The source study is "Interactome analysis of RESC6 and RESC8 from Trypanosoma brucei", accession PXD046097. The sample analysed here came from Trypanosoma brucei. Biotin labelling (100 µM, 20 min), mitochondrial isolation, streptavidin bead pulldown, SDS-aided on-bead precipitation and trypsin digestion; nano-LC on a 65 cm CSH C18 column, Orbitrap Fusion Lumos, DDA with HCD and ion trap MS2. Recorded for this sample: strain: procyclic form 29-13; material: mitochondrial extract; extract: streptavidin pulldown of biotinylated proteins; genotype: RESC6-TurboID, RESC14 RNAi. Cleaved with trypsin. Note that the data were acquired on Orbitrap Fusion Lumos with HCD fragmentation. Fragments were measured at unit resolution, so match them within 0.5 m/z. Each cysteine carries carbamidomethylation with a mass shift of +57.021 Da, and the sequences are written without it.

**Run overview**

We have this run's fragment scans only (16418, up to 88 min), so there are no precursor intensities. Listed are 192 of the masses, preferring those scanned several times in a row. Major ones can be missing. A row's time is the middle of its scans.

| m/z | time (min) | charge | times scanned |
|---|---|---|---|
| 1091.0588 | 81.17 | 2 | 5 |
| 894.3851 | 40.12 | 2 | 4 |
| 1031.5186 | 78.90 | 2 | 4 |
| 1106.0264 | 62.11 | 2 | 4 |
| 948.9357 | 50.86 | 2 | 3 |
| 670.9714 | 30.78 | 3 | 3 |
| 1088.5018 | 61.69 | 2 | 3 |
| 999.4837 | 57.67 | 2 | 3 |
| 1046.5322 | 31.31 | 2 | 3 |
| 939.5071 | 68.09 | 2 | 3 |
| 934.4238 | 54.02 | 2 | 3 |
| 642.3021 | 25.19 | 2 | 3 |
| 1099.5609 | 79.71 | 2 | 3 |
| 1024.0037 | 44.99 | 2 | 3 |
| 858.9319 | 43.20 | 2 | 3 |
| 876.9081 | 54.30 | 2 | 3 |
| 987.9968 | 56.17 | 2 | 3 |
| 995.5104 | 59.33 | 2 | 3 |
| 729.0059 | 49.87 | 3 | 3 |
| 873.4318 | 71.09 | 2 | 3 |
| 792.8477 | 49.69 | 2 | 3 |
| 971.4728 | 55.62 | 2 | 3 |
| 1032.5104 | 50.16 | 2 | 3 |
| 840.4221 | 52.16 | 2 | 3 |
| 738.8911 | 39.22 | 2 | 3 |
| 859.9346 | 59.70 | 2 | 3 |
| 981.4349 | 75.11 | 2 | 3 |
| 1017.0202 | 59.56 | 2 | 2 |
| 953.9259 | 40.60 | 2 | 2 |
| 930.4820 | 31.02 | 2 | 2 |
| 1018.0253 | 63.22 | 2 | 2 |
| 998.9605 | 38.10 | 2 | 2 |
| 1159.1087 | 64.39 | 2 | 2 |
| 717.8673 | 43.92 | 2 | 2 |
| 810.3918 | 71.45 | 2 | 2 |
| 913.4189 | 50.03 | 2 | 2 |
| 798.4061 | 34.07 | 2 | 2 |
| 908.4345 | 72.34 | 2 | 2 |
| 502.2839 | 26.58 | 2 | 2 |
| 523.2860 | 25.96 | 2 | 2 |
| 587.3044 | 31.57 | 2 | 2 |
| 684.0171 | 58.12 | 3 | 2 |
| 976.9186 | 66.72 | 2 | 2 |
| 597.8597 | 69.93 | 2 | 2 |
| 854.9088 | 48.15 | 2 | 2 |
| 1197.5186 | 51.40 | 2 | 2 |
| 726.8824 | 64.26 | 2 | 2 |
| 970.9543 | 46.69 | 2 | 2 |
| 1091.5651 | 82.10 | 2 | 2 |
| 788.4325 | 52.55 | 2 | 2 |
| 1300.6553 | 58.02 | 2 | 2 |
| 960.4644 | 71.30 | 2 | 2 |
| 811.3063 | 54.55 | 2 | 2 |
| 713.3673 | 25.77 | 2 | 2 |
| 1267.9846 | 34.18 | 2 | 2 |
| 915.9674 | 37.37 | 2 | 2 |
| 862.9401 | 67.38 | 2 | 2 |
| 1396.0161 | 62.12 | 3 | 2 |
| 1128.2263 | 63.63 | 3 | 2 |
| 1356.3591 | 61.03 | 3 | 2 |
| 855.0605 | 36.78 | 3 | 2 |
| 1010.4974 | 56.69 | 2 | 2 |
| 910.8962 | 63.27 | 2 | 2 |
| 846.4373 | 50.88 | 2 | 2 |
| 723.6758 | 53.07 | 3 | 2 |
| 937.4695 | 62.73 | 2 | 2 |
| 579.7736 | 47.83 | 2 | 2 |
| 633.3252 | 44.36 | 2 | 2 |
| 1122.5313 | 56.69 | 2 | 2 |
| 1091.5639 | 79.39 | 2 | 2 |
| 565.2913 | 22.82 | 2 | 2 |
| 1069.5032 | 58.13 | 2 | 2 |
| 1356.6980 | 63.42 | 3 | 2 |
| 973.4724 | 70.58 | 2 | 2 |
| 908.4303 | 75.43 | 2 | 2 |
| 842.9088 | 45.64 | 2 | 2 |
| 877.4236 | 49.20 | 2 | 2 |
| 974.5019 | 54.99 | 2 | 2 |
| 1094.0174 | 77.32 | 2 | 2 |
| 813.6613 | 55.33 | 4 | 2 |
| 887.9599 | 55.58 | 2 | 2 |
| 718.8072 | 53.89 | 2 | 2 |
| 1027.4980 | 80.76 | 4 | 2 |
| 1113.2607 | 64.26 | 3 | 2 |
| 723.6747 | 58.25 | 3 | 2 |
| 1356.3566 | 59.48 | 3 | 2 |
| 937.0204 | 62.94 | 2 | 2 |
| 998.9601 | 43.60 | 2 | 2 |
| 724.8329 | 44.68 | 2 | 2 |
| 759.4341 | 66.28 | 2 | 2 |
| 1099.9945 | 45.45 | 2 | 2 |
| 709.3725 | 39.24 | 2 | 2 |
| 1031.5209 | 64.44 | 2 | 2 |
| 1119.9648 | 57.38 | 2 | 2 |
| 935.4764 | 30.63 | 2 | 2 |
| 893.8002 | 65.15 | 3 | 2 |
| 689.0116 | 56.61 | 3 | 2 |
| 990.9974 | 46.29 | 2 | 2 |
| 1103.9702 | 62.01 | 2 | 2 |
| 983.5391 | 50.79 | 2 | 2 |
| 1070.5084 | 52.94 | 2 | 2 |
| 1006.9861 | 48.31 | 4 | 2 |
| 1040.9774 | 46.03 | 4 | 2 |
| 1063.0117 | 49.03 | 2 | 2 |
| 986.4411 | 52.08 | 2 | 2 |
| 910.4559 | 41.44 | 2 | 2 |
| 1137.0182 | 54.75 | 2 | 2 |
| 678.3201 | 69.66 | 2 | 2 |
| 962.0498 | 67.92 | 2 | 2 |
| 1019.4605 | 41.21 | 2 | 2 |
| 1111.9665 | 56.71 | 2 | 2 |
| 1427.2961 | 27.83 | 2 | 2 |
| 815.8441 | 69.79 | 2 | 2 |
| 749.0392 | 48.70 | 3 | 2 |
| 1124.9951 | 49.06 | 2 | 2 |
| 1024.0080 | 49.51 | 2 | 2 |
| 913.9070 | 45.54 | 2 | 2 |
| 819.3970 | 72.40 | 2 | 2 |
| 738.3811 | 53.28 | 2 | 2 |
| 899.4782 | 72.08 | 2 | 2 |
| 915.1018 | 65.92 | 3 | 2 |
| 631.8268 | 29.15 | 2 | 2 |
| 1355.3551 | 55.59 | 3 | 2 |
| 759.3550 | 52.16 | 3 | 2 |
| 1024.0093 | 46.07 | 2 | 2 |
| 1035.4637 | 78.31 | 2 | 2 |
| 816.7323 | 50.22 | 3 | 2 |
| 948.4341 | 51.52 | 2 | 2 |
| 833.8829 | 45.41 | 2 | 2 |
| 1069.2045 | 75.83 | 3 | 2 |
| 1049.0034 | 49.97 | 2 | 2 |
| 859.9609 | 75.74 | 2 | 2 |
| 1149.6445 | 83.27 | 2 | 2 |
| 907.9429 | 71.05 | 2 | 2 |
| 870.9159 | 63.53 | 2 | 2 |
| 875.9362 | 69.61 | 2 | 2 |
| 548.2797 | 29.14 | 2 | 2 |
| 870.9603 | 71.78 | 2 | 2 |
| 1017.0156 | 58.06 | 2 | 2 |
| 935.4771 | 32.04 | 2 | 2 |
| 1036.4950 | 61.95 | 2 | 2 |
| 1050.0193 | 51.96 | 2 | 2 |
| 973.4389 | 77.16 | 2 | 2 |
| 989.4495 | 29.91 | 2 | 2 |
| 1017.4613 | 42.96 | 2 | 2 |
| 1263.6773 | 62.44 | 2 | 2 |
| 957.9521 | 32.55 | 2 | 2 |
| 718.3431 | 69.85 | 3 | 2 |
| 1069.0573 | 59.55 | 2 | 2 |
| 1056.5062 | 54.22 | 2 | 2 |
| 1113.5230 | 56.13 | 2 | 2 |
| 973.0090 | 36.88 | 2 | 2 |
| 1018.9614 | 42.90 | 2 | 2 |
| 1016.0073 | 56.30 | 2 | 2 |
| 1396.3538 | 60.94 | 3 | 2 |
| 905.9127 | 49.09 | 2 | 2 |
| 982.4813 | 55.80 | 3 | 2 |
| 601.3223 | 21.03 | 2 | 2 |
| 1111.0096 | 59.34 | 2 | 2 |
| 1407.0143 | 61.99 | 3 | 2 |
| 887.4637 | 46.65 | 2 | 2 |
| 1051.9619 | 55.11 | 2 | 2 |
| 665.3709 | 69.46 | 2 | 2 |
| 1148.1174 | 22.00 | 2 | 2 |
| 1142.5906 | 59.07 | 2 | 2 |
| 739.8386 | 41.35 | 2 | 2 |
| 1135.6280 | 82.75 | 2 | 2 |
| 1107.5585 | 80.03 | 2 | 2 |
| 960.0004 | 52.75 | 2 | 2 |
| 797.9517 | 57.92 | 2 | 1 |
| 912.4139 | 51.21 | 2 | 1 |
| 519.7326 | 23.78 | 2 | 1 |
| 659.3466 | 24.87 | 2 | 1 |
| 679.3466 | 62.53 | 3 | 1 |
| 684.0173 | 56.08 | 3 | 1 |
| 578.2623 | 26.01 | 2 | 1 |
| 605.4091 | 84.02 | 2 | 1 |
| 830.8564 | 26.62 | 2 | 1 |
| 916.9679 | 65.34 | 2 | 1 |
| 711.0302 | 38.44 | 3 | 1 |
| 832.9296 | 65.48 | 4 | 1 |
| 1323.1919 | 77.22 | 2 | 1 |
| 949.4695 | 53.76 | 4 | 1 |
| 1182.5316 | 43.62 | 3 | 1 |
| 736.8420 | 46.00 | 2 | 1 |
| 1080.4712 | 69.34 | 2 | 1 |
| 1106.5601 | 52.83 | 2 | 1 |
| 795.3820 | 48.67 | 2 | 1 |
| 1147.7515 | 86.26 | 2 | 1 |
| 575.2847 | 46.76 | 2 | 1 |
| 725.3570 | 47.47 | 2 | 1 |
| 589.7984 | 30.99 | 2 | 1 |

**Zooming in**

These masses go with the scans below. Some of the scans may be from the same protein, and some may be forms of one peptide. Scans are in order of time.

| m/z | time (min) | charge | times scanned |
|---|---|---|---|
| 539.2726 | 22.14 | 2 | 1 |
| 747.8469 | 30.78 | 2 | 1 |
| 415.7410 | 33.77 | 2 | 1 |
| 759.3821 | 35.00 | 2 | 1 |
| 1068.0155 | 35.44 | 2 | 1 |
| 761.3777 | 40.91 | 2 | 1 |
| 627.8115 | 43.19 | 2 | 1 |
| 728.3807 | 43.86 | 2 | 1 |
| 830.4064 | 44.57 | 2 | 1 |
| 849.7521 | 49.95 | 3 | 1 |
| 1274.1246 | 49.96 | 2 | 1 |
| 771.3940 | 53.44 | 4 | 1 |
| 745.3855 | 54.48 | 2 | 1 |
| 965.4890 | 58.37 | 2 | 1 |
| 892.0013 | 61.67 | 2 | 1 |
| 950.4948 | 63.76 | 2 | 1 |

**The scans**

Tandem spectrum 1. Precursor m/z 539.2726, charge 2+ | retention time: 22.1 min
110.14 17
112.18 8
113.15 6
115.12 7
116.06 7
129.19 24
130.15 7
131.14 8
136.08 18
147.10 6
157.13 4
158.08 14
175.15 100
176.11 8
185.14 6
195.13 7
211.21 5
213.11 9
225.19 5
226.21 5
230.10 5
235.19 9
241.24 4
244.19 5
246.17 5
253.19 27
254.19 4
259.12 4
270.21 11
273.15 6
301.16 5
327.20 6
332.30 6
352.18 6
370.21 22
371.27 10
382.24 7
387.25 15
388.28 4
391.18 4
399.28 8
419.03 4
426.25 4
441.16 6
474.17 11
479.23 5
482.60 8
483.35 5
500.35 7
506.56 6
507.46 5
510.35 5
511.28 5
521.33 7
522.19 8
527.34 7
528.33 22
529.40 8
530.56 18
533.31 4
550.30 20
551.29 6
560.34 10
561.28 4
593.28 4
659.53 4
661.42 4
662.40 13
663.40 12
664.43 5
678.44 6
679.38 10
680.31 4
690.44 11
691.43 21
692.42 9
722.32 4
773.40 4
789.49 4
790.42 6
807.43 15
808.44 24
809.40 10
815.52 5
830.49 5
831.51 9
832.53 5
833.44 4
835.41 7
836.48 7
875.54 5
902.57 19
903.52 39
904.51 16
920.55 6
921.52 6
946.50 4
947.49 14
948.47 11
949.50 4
Candidates, best first: {"LREQ[Deamidated]YPDR": 0.98}
What each peak is:
136.08 → Imm-Y
157.13 → y1-H2O+
158.08 → y1-NH3+
175.15 → y1+
253.19 → b2-NH3+
270.21 → b2+
273.15 → y2-NH3+
370.21 → y3-NH3+
382.24 → b3-NH3+
387.25 → y3+
388.28 → y3+ iso1
399.28 → b3+
500.35 → a4+
510.35 → b4-H2O+
528.33 → b4+
529.40 → b4+ iso1
530.56 → parent-H2O++
533.31 → y4-NH3+
550.30 → y4+
551.29 → y4+ iso1
661.42 → y5-H2O+
679.38 → y5+
680.31 → y5+ iso1
691.43 → b5+
692.42 → b5+ iso1
790.42 → y6-H2O+
808.44 → y6+
809.40 → y6+ iso1
903.52 → b7+
904.51 → b7+ iso1
946.50 → y7-H2O+
947.49 → y7-NH3+
948.47 → y7-NH3+ iso1

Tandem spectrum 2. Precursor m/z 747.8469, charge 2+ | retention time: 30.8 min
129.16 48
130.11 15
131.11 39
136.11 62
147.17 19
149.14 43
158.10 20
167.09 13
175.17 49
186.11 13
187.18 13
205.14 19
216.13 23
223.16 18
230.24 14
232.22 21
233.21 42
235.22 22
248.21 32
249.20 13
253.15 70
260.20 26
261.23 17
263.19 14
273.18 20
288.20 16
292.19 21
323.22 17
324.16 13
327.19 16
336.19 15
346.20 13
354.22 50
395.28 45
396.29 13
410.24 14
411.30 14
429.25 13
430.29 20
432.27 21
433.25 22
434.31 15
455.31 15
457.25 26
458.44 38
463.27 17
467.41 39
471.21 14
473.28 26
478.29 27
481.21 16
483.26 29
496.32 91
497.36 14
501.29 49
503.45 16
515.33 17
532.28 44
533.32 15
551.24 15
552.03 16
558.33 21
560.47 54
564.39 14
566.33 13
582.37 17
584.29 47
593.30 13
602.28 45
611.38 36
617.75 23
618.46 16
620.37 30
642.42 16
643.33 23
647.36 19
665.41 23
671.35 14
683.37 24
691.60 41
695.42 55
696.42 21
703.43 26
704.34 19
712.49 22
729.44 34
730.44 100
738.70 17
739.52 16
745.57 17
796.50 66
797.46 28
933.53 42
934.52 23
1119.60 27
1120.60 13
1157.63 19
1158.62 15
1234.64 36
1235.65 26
Candidates, best first: {"LFDGEHTYHYGR": 0.99}
What each peak is:
136.11 → Imm-Y
175.17 → y1+
232.22 → y2+
233.21 → a2+
261.23 → b2+
395.28 → y3+
396.29 → y3+ iso1
433.25 → b4+
467.41 → y7++
515.33 → y4-NH3+
532.28 → y4+
533.32 → y4+ iso1
560.47 → y9++
691.60 → y11++
695.42 → y5+
696.42 → y5+ iso1
796.50 → y6+
797.46 → y6+ iso1
933.53 → y7+
934.52 → y7+ iso1
1119.60 → y9+
1120.60 → y9+ iso1
1234.64 → y10+
1235.65 → y10+ iso1

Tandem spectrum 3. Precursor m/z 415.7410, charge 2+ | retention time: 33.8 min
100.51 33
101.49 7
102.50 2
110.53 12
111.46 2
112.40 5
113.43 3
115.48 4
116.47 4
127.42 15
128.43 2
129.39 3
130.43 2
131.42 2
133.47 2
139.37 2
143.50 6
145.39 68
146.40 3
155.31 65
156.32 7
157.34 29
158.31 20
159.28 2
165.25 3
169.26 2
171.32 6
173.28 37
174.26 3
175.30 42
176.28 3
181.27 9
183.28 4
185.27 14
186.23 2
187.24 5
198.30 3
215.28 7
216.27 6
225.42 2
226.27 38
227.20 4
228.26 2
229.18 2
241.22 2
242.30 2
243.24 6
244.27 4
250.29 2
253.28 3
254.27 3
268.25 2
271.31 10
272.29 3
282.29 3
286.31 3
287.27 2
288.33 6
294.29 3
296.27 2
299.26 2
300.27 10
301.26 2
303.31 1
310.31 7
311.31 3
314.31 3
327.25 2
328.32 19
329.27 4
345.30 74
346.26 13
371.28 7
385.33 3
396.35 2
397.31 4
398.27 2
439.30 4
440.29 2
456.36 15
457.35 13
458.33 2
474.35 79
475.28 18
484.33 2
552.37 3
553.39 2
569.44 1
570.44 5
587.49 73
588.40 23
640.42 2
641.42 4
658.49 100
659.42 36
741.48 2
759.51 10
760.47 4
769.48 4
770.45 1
Candidates, best first: {"ATALEGLR": 0.99}
What each peak is:
173.28 → b2+
175.30 → y1+
226.27 → b3-H2O+
271.31 → y2-NH3+
288.33 → y2+
328.32 → y3-NH3+
345.30 → y3+
456.36 → y4-H2O+
474.35 → y4+
475.28 → y4+ iso1
570.44 → y5-NH3+
587.49 → y5+
588.40 → y5+ iso1
640.42 → y6-H2O+
641.42 → y6-NH3+
658.49 → y6+
659.42 → y6+ iso1
759.51 → y7+
760.47 → y7+ iso1

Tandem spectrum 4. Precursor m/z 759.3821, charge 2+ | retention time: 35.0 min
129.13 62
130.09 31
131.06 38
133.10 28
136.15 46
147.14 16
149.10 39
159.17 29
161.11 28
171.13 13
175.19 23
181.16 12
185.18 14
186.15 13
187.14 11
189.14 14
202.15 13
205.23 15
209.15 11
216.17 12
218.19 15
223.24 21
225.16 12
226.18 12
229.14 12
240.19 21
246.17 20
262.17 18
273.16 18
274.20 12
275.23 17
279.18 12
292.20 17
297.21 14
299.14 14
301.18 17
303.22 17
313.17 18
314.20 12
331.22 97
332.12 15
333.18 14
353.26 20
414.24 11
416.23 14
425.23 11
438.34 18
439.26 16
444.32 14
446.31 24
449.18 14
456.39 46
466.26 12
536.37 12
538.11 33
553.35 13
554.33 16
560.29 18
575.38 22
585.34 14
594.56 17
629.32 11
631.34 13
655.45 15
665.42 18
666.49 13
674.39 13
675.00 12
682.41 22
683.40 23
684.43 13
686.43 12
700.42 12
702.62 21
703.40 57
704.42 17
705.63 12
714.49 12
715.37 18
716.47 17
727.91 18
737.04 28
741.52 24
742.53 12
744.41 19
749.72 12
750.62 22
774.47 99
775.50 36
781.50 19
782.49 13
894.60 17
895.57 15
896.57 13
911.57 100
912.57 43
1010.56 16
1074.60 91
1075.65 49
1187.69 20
Candidates, best first: {"LGCIYHAQELASR": 0.99}
What each peak is:
136.15 → Imm-Y
171.13 → b2+
175.19 → y1+
262.17 → y2+
303.22 → a3+
313.17 → b3-H2O+
331.22 → b3+
444.32 → b4+
446.31 → y4+
456.39 → y8++
538.11 → y9++
575.38 → y5+
594.56 → y10++
674.39 → y11++
686.43 → y6-NH3+
703.40 → y6+
704.42 → y6+ iso1
744.41 → b6+
750.62 → parent-H2O++
774.47 → y7+
775.50 → y7+ iso1
911.57 → y8+
912.57 → y8+ iso1
1074.60 → y9+
1075.65 → y9+ iso1
1187.69 → y10+

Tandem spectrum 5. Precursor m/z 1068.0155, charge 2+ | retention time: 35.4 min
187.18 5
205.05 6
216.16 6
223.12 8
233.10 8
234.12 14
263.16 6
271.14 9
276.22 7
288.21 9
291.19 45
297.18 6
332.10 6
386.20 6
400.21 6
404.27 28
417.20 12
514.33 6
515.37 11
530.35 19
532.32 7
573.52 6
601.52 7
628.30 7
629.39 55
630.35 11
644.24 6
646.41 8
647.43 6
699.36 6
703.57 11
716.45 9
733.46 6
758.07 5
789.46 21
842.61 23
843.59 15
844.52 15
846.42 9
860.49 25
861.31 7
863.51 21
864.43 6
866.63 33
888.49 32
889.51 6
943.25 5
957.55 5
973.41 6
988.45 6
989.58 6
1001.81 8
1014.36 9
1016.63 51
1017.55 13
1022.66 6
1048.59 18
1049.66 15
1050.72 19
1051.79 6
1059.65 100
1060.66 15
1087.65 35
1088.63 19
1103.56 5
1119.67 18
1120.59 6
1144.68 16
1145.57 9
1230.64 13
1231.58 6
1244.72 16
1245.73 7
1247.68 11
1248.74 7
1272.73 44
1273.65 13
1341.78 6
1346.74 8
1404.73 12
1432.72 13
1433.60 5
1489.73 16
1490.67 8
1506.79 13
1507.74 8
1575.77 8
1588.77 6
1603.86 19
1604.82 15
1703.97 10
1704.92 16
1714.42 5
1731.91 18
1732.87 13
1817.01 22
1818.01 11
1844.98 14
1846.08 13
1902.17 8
Candidates, best first: {"MREIVCVQAGQCGNQIGSK": 0.99}
What each peak is:
216.16 → y2-H2O+
234.12 → y2+
271.14 → b2-NH3+
288.21 → b2+
291.19 → y3+
400.21 → b3-NH3+
404.27 → y4+
417.20 → b3+
514.33 → y5-H2O+
515.37 → y5-NH3+
530.35 → b4+
532.32 → y5+
601.52 → a5+
629.39 → b5+
630.35 → b5+ iso1
646.41 → y6+
703.57 → y7+
789.46 → b6+
846.42 → y8-NH3+
863.51 → y8+
864.43 → y8+ iso1
866.63 → b15++
888.49 → b7+
889.51 → b7+ iso1
1016.63 → b8+
1017.55 → b8+ iso1
1048.59 → y10+
1049.66 → y10+ iso1
1087.65 → b9+
1088.63 → b9+ iso1
1119.67 → y11+
1120.59 → y11+ iso1
1144.68 → b10+
1145.57 → b10+ iso1
1230.64 → y12-NH3+
1231.58 → y12-NH3+ iso1
1244.72 → a11+
1247.68 → y12+
1248.74 → y12+ iso1
1272.73 → b11+
1273.65 → b11+ iso1
1346.74 → y13+
1404.73 → a12+
1432.72 → b12+
1433.60 → b12+ iso1
1489.73 → b13+
1490.67 → b13+ iso1
1506.79 → y14+
1507.74 → y14+ iso1
1575.77 → a14+
1588.77 → y15-NH3+
1603.86 → b14+
1604.82 → b14+ iso1
1731.91 → b15+
1732.87 → b15+ iso1
1817.01 → a16+
1844.98 → b16+
1846.08 → b16+ iso1

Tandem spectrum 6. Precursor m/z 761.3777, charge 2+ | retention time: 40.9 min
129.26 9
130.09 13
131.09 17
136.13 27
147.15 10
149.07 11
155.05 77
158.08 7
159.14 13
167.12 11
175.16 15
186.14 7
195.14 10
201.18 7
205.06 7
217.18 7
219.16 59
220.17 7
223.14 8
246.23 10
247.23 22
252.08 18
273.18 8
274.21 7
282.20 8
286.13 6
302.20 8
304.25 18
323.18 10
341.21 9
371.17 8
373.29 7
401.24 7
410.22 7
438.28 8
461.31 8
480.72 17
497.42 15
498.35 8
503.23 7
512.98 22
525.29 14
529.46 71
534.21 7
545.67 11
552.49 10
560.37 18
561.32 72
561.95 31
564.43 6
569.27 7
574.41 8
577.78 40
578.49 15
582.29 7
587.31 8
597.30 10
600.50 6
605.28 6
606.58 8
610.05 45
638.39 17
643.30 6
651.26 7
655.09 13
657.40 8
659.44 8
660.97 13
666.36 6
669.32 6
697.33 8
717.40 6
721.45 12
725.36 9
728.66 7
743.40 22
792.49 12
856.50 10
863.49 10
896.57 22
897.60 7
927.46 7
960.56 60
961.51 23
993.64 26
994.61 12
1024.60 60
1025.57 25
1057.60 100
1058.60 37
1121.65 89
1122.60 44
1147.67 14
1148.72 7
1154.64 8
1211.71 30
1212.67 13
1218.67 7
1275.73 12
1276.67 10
Candidates, best first: {"FVGPPPAAM[Oxidation]LSM[Oxidation]GSK": 0.99}
What each peak is:
129.26 → y1-H2O+
130.09 → y1-NH3+
147.15 → y1+
217.18 → y2-NH3+
219.16 → a2+
247.23 → b2+
273.18 → y3-H2O+
286.13 → b3-H2O+
304.25 → b3+
373.29 → a4+
401.24 → b4+
438.28 → y4+
512.98 → y10++
525.29 → y5+
561.32 → y11++
610.05 → y12++
638.39 → y6+
666.36 → b7+
856.50 → y8+
927.46 → y9+
1024.60 → y10+
1025.57 → y10+ iso1
1121.65 → y11+
1122.60 → y11+ iso1
1218.67 → y12+
1275.73 → y13+
1276.67 → y13+ iso1

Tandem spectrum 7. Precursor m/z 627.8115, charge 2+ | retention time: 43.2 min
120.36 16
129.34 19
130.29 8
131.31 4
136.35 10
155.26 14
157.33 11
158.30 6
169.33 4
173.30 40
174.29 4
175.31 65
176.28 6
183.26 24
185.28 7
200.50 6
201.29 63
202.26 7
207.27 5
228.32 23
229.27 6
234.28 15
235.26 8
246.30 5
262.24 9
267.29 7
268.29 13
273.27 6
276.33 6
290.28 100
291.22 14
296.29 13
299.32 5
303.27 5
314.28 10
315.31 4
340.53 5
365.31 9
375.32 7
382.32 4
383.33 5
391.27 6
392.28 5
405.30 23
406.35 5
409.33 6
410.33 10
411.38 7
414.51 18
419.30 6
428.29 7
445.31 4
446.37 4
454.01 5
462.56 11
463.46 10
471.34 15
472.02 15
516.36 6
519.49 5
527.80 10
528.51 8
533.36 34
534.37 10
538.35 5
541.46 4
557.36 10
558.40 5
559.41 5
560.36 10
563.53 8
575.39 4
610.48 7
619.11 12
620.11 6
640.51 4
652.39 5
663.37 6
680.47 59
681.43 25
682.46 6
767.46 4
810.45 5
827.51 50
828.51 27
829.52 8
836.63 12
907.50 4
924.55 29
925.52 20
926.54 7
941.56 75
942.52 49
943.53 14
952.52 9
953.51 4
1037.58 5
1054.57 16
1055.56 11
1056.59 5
Candidates, best first: {"EAINFFKDDR": 0.99}
What each peak is:
173.30 → a2+
175.31 → y1+
183.26 → b2-H2O+
201.29 → b2+
273.27 → y2-NH3+
290.28 → y2+
296.29 → b3-H2O+
314.28 → b3+
405.30 → y3+
406.35 → y3+ iso1
410.33 → b4-H2O+
414.51 → y6++
428.29 → b4+
471.34 → y7++
516.36 → y4-NH3+
527.80 → y8++
533.36 → y4+
534.37 → y4+ iso1
557.36 → b5-H2O+
575.39 → b5+
619.11 → parent-H2O++
680.47 → y5+
681.43 → y5+ iso1
810.45 → y6-NH3+
827.51 → y6+
828.51 → y6+ iso1
924.55 → y7-NH3+
925.52 → y7-NH3+ iso1
941.56 → y7+
942.52 → y7+ iso1
1037.58 → y8-NH3+
1054.57 → y8+
1055.56 → y8+ iso1

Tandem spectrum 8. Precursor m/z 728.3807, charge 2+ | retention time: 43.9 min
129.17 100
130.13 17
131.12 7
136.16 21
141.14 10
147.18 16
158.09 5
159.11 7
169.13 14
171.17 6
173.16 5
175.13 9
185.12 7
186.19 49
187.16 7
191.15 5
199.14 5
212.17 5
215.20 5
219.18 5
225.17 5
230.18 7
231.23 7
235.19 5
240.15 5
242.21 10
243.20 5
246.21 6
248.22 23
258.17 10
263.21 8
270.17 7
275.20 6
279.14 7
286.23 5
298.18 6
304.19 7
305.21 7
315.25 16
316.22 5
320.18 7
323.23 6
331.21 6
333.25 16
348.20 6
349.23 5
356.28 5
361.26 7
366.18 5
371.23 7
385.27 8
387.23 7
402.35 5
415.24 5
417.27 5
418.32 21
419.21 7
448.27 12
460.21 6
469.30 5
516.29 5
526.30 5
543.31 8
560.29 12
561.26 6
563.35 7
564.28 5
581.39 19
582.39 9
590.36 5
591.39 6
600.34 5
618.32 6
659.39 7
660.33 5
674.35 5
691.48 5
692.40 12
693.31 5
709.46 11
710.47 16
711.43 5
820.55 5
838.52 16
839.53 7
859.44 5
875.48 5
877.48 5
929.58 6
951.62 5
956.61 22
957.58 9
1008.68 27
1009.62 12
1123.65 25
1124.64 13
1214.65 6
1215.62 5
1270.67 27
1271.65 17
Candidates, best first: {"GKFDGLEQYGLTK": 0.99}
What each peak is:
129.17 → y1-H2O+
136.16 → Imm-Y
147.18 → y1+
158.09 → a2+
169.13 → b2-NH3+
186.19 → b2+
230.18 → y2-H2O+
248.22 → y2+
305.21 → a3+
315.25 → b3-H2O+
333.25 → b3+
361.26 → y3+
418.32 → y4+
419.21 → y4+ iso1
448.27 → b4+
563.35 → y5-H2O+
581.39 → y5+
582.39 → y5+ iso1
590.36 → a6+
600.34 → b6-H2O+
618.32 → b6+
691.48 → y6-H2O+
692.40 → y6-NH3+
693.31 → y6-NH3+ iso1
709.46 → y6+
820.55 → y7-H2O+
838.52 → y7+
839.53 → y7+ iso1
875.48 → b8+
951.62 → y8+
1008.68 → y9+
1009.62 → y9+ iso1
1123.65 → y10+
1124.64 → y10+ iso1
1270.67 → y11+
1271.65 → y11+ iso1

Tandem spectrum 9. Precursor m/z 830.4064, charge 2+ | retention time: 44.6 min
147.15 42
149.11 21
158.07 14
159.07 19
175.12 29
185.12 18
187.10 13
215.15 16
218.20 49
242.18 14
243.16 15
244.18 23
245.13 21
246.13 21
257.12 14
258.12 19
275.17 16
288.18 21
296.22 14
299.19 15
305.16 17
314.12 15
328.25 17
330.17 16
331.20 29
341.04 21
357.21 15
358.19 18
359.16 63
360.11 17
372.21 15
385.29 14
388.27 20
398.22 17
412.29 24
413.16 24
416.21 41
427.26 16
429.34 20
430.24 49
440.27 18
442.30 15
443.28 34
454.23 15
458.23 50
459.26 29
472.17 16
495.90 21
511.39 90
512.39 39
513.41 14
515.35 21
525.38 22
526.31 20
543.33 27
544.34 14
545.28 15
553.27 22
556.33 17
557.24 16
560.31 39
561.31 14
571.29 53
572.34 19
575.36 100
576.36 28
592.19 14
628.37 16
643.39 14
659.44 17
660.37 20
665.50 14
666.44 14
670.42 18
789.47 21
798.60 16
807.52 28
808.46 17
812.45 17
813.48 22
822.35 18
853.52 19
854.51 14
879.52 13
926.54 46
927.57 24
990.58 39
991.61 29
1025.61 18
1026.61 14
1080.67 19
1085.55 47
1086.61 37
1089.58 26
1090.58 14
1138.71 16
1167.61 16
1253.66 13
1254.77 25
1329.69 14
Candidates, best first: {"AGDDVLVHYDPM[Oxidation]IAK": 0.99}
What each peak is:
147.15 → y1+
218.20 → y2+
244.18 → b3+
331.20 → y3+ or a4+
359.16 → b4+
360.11 → b4+ iso1
427.26 → y7++
430.24 → a5+
440.27 → b5-H2O+
458.23 → b5+
495.90 → y8++
543.33 → a6+
545.28 → y9++
553.27 → b6-H2O+
571.29 → b6+
572.34 → b6+ iso1
575.36 → y5+
576.36 → y5+ iso1
670.42 → b7+
789.47 → b8-H2O+
807.52 → b8+
808.46 → b8+ iso1
853.52 → y7+
990.58 → y8+
991.61 → y8+ iso1
1085.55 → b10+
1086.61 → b10+ iso1
1089.58 → y9+
1090.58 → y9+ iso1
1329.69 → b12+

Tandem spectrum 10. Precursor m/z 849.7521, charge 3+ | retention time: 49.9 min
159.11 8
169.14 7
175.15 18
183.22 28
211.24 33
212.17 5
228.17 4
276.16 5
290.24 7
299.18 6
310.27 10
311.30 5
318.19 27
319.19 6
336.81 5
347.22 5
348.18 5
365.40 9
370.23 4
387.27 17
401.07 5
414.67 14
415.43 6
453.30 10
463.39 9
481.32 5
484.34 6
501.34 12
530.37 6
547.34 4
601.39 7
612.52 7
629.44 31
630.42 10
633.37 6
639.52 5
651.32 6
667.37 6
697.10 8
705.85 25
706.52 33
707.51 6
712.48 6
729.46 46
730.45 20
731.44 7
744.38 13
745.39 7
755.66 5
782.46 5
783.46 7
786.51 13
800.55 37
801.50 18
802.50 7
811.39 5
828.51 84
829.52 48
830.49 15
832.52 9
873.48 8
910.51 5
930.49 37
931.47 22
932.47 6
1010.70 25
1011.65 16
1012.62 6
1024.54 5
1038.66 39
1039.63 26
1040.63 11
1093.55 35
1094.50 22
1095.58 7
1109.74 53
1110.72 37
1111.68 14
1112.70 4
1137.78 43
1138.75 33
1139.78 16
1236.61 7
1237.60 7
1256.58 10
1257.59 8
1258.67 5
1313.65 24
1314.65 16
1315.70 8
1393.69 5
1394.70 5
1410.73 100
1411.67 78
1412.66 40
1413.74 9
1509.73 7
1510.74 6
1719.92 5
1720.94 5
Candidates, best first: {"RIMEAAGVPIVPGYYGEDQNPDR": 0.99}
What each peak is:
175.15 → y1+
290.24 → y2+
336.81 → b6++
365.40 → b7++
370.23 → y3-NH3+
387.27 → y3+
414.67 → b8++
463.39 → b9++
484.34 → y4-NH3+
501.34 → y4+
530.37 → b4+
547.34 → y9++
601.39 → b5+
629.44 → y5+
630.42 → y5+ iso1
697.10 → y12-H2O++
705.85 → y12++
712.48 → b7-NH3+
729.46 → b7+
730.45 → b7+ iso1
744.38 → y6+
745.39 → y6+ iso1
755.66 → y13++
800.55 → b15-H2O++ or a8+
828.51 → b8+
829.52 → b8+ iso1
873.48 → y7+
930.49 → y8+
931.47 → y8+ iso1
1010.70 → a10+
1038.66 → b10+
1039.63 → b10+ iso1
1093.55 → y9+
1094.50 → y9+ iso1
1137.78 → b11+
1138.75 → b11+ iso1
1256.58 → y10+
1257.59 → y10+ iso1
1313.65 → y11+
1314.65 → y11+ iso1
1393.69 → y12-NH3+
1394.70 → y12-NH3+ iso1
1410.73 → y12+
1411.67 → y12+ iso1
1509.73 → y13+
1510.74 → y13+ iso1
1719.92 → y15+
1720.94 → y15+ iso1

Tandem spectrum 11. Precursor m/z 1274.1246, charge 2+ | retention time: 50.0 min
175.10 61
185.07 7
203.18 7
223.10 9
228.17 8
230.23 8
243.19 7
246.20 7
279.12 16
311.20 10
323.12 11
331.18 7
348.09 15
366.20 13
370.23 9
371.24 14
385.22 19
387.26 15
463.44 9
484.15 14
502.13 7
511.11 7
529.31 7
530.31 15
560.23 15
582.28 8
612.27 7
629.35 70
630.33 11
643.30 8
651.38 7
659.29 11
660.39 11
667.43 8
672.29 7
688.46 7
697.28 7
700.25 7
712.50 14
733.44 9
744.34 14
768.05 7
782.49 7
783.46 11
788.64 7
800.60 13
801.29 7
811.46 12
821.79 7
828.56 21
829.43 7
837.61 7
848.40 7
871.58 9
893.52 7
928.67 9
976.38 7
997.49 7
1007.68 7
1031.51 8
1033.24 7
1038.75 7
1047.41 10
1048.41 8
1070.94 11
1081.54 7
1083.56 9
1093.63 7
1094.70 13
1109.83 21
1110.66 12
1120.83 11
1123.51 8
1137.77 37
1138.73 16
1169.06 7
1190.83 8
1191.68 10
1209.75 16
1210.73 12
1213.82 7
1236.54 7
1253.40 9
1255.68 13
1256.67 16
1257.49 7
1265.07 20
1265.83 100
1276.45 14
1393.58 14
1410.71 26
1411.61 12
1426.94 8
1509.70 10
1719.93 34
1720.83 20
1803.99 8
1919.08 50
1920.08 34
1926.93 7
Same neutral mass as scan 10, at another charge and at about the same time. Recurring here: scan 10's y3+, y5+, y6+, y9+, y10+, y12+, y13+ and y15+.
Candidates, best first: {"RIMEAAGVPIVPGYYGEDQNPDR": 0.99}
What each peak is:
175.10 → y1+
370.23 → y3-NH3+
387.26 → y3+
530.31 → b4+
629.35 → y5+
630.33 → y5+ iso1
712.50 → b7-NH3+
744.34 → y6+
800.60 → a8+
811.46 → b8-NH3+
828.56 → b8+
829.43 → b8+ iso1
1038.75 → b10+
1093.63 → y9+
1137.77 → b11+
1138.73 → b11+ iso1
1256.67 → y10+
1257.49 → y10+ iso1
1265.07 → parent-H2O++
1393.58 → y12-NH3+
1410.71 → y12+
1411.61 → y12+ iso1
1426.94 → a14+
1509.70 → y13+
1719.93 → y15+
1720.83 → y15+ iso1
1803.99 → b17+
1919.08 → b18+
1920.08 → b18+ iso1

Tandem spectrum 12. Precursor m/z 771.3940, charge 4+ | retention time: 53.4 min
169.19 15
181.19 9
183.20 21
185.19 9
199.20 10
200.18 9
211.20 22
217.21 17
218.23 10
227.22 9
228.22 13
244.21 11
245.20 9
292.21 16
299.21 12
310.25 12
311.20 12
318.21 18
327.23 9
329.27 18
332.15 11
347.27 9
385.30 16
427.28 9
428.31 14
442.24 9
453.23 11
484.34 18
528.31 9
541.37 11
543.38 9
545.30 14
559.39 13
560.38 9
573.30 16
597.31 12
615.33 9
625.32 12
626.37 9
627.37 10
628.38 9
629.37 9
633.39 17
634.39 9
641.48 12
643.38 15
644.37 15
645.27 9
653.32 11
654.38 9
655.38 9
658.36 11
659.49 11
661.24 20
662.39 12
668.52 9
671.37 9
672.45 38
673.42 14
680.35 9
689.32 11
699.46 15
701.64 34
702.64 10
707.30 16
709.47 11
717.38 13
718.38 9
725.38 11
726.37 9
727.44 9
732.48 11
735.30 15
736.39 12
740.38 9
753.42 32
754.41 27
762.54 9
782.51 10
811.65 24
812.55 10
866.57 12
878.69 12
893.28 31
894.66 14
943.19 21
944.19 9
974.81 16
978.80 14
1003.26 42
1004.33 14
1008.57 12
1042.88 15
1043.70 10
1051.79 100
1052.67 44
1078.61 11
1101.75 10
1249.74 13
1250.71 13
Candidates, best first: {"IMEAAGVPIVPGYYGEDQNPDRLLHEAK": 0.99}
What each peak is:
217.21 → a2+
227.22 → b2-H2O+
329.27 → y3-H2O+
347.27 → y3+
427.28 → b4-H2O+
484.34 → y4+
573.30 → b6+
597.31 → y5+
672.45 → b7+
673.42 → b7+ iso1
701.64 → y18+++
811.65 → y14++
866.57 → y7+
893.28 → y15++
974.81 → y16++
1003.26 → y17++ or b19++
1051.79 → y18++ or b20++
1078.61 → y9+ or b11+

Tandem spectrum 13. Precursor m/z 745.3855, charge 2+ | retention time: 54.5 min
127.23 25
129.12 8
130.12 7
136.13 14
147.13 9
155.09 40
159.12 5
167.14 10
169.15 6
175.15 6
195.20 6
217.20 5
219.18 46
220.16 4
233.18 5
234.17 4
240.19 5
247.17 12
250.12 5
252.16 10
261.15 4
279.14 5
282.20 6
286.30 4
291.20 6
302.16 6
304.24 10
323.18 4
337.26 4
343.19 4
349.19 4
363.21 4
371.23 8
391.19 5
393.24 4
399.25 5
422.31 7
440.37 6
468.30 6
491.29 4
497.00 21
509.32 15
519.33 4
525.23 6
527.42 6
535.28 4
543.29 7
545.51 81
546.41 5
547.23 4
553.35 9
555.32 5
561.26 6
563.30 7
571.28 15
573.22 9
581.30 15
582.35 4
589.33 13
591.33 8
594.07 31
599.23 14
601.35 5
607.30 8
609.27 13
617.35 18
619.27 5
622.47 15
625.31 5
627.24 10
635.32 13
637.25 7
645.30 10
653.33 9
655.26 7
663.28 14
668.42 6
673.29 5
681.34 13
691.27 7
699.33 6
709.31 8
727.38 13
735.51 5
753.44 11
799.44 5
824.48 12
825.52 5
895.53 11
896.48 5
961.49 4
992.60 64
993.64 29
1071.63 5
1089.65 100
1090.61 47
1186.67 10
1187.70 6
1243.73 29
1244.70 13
Against scan 6, the neutral mass is about 31.98 Da lighter. Shared peaks include that scan's b2+, b3+ and y1+. Moved by the same mass, divided by the ion's charge: scan 6's y8+ to 824.48, y9+ to 895.53, y10+ to 992.60, y10++ to 497.00, y11+ to 1089.65.
Candidates, best first: {"FVGPPPAAMLSMGSK": 0.99}
What each peak is:
147.13 → y1+
217.20 → y2-NH3+
219.18 → a2+
247.17 → b2+
286.30 → b3-H2O+
291.20 → y3+
304.24 → b3+
422.31 → y4+
491.29 → y5-H2O+
497.00 → y10++
509.32 → y5+
545.51 → y11++
594.07 → y12++
622.47 → y6+
735.51 → y7-H2O+
753.44 → y7+
824.48 → y8+
825.52 → y8+ iso1
895.53 → y9+
896.48 → y9+ iso1
992.60 → y10+
993.64 → y10+ iso1
1071.63 → y11-H2O+
1089.65 → y11+
1090.61 → y11+ iso1
1186.67 → y12+
1187.70 → y12+ iso1
1243.73 → y13+
1244.70 → y13+ iso1

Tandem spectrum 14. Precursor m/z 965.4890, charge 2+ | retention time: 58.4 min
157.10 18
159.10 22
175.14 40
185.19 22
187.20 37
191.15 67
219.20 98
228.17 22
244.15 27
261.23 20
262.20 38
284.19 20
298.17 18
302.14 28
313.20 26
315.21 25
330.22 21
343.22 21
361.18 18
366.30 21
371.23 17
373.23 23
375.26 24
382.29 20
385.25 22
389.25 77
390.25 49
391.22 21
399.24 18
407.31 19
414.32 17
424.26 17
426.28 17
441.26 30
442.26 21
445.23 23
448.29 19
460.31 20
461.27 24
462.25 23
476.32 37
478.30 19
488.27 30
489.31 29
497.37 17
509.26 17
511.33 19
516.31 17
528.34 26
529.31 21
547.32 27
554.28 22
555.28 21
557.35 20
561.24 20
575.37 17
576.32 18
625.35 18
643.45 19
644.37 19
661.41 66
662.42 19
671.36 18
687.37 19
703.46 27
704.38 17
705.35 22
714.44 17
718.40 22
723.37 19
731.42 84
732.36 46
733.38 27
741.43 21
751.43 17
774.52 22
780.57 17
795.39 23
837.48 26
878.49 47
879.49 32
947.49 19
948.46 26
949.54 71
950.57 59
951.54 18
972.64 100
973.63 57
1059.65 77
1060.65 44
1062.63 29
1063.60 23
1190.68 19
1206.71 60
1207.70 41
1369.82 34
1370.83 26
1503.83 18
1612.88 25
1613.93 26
Candidates, best first: {"AFVGGEYFSPTINATLDK": 0.99}
What each peak is:
191.15 → a2+
219.20 → b2+
244.15 → y2-H2O+
262.20 → y2+
375.26 → y3+ or b4+
414.32 → b5-H2O+
476.32 → y4+
547.32 → y5+
561.24 → b6+
643.45 → y6-H2O+
644.37 → y6-NH3+
661.41 → y6+
662.42 → y6+ iso1
774.52 → y7+
972.64 → y9+
973.63 → y9+ iso1
1059.65 → y10+
1060.65 → y10+ iso1
1206.71 → y11+
1207.70 → y11+ iso1
1369.82 → y12+
1370.83 → y12+ iso1
1612.88 → y15+
1613.93 → y15+ iso1

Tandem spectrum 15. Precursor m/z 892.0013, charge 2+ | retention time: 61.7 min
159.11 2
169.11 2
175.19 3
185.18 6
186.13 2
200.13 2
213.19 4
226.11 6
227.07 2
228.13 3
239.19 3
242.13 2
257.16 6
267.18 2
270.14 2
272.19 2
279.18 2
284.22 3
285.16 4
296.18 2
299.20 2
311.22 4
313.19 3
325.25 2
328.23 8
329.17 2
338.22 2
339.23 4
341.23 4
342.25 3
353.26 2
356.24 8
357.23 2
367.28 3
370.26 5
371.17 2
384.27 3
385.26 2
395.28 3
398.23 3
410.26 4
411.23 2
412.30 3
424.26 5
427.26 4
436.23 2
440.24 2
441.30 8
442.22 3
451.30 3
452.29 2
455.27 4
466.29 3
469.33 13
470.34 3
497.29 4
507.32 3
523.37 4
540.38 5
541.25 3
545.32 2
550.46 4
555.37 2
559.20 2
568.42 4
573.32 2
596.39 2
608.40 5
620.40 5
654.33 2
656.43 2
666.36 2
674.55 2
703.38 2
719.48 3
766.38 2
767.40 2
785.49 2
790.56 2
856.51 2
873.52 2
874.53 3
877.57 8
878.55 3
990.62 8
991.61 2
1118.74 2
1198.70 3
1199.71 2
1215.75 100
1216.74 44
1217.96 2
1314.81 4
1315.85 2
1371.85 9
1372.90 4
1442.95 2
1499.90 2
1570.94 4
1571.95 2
Candidates, best first: {"LVAGAGVPQLSAVLACTR": 0.99}
What each peak is:
175.19 → y1+
185.18 → a2+
213.19 → b2+
284.22 → b3+
341.23 → b4+
384.27 → a5+
412.30 → b5+
436.23 → y3+
441.30 → a6+
451.30 → b6-H2O+
469.33 → b6+
470.34 → b6+ iso1
507.32 → y4+
540.38 → a7+
550.46 → b7-H2O+
568.42 → b7+
608.40 → y11++
620.40 → y5+
719.48 → y6+
790.56 → y7+
877.57 → y8+
878.55 → y8+ iso1
990.62 → y9+
991.61 → y9+ iso1
1118.74 → y10+
1198.70 → y11-NH3+
1199.71 → y11-NH3+ iso1
1215.75 → y11+
1216.74 → y11+ iso1
1314.81 → y12+
1315.85 → y12+ iso1
1371.85 → y13+
1372.90 → y13+ iso1
1499.90 → y15+
1570.94 → y16+
1571.95 → y16+ iso1

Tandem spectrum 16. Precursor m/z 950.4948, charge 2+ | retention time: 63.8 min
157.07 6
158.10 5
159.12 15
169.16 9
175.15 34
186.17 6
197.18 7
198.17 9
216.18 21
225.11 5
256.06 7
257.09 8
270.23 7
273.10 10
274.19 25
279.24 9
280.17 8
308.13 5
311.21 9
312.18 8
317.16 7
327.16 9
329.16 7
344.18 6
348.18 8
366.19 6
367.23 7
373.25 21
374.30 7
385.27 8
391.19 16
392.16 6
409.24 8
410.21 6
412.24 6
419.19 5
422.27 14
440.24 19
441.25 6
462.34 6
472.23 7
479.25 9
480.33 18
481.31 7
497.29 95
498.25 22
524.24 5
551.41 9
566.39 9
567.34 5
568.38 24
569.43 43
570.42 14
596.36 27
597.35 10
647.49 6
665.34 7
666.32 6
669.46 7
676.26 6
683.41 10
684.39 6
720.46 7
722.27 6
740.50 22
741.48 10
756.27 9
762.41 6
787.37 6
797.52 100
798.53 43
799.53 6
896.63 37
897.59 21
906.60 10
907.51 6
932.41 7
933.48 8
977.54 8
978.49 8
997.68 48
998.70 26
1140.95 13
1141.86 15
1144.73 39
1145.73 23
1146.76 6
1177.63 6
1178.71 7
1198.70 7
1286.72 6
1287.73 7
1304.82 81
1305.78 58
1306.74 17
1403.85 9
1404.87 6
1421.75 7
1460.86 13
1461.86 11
Candidates, best first: {"[Gln->pyro-Glu]-QISQGVCFTVGGNPVVVR": 0.99}
What each peak is:
157.07 → y1-H2O+
175.15 → y1+
197.18 → a2+
225.11 → b2+
274.19 → y2+
312.18 → b3+
373.25 → y3+
374.30 → y3+ iso1
412.24 → a4+
422.27 → b4-H2O+
440.24 → b4+
441.25 → b4+ iso1
472.23 → y4+
479.25 → b5-H2O+
480.33 → b5-NH3+
481.31 → b5-NH3+ iso1
497.29 → b5+
498.25 → b5+ iso1
551.41 → y5-H2O+
568.38 → a6+
569.43 → y5+
570.42 → y5+ iso1
596.36 → b6+
597.35 → b6+ iso1
683.41 → y6+
684.39 → y6+ iso1
740.50 → y7+
741.48 → y7+ iso1
756.27 → b7+
797.52 → y8+
798.53 → y8+ iso1
896.63 → y9+
897.59 → y9+ iso1
997.68 → y10+
998.70 → y10+ iso1
1144.73 → y11+
1145.73 → y11+ iso1
1286.72 → y12-H2O+
1287.73 → y12-NH3+
1304.82 → y12+
1305.78 → y12+ iso1
1403.85 → y13+
1404.87 → y13+ iso1
1460.86 → y14+
1461.86 → y14+ iso1

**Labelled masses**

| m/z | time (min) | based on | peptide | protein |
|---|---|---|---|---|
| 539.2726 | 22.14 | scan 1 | LREQ[Deamidated]YPDR | Tubulin beta chain (Q4GYY6) |
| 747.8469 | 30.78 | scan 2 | LFDGEHTYHYGR | Tb08.11J15.120 |
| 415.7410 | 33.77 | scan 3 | ATALEGLR | Tb08.10K10.840 |
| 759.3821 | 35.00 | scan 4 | LGCIYHAQELASR | Tb08.11J15.120 |
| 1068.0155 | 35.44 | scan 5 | MREIVCVQAGQCGNQIGSK | Tubulin beta chain (Q4GYY6) |
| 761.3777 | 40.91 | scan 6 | FVGPPPAAM[Oxidation]LSM[Oxidation]GSK | Tb08.10K10.840 |
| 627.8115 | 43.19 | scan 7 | EAINFFKDDR | Tb08.10K10.840 |
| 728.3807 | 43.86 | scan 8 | GKFDGLEQYGLTK | Tb08.11J15.120 |
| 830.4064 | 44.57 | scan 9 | AGDDVLVHYDPM[Oxidation]IAK | Tb08.10K10.840 |
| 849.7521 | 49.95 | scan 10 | RIMEAAGVPIVPGYYGEDQNPDR | Tb08.10K10.840 |
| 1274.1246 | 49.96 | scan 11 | RIMEAAGVPIVPGYYGEDQNPDR | Tb08.10K10.840 |
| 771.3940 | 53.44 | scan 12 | IMEAAGVPIVPGYYGEDQNPDRLLHEAK | Tb08.10K10.840 |
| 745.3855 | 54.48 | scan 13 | FVGPPPAAMLSMGSK | Tb08.10K10.840 |
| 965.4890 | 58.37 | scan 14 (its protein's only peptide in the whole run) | AFVGGEYFSPTINATLDK | Methionyl-trna formyltransferase (Q381N8) (rests on one peptide) |
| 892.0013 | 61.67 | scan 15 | LVAGAGVPQLSAVLACTR | Tb05.1P6.110 |
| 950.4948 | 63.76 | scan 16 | [Gln->pyro-Glu]-QISQGVCFTVGGNPVVVR | Tb08.10K10.840 |

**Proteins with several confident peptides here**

- Scans 1 and 5: 2 peptides of Tubulin beta chain (TB927.1.2330, Q4GYY6). These scans cover residues 1-19 and 155-162 of its 442 residues.
- Scans 2, 4 and 8: 3 peptides of Short-chain dehydrogenase, putative (Tb08.11J15.120, Q57YP3). These scans cover residues 66-77 and 308-333 of its 498 residues.
- Scans 3, 6, 7, 9, 10, 11, 12, 13 and 16: 7 peptides of 3-methylcrotonyl-CoA carboxylase, putative (Tb08.10K10.840, Q57YQ4). These scans cover residues 112-126, 131-159, 197-206, 395-409, 418-425 and 503-520 of its 678 residues.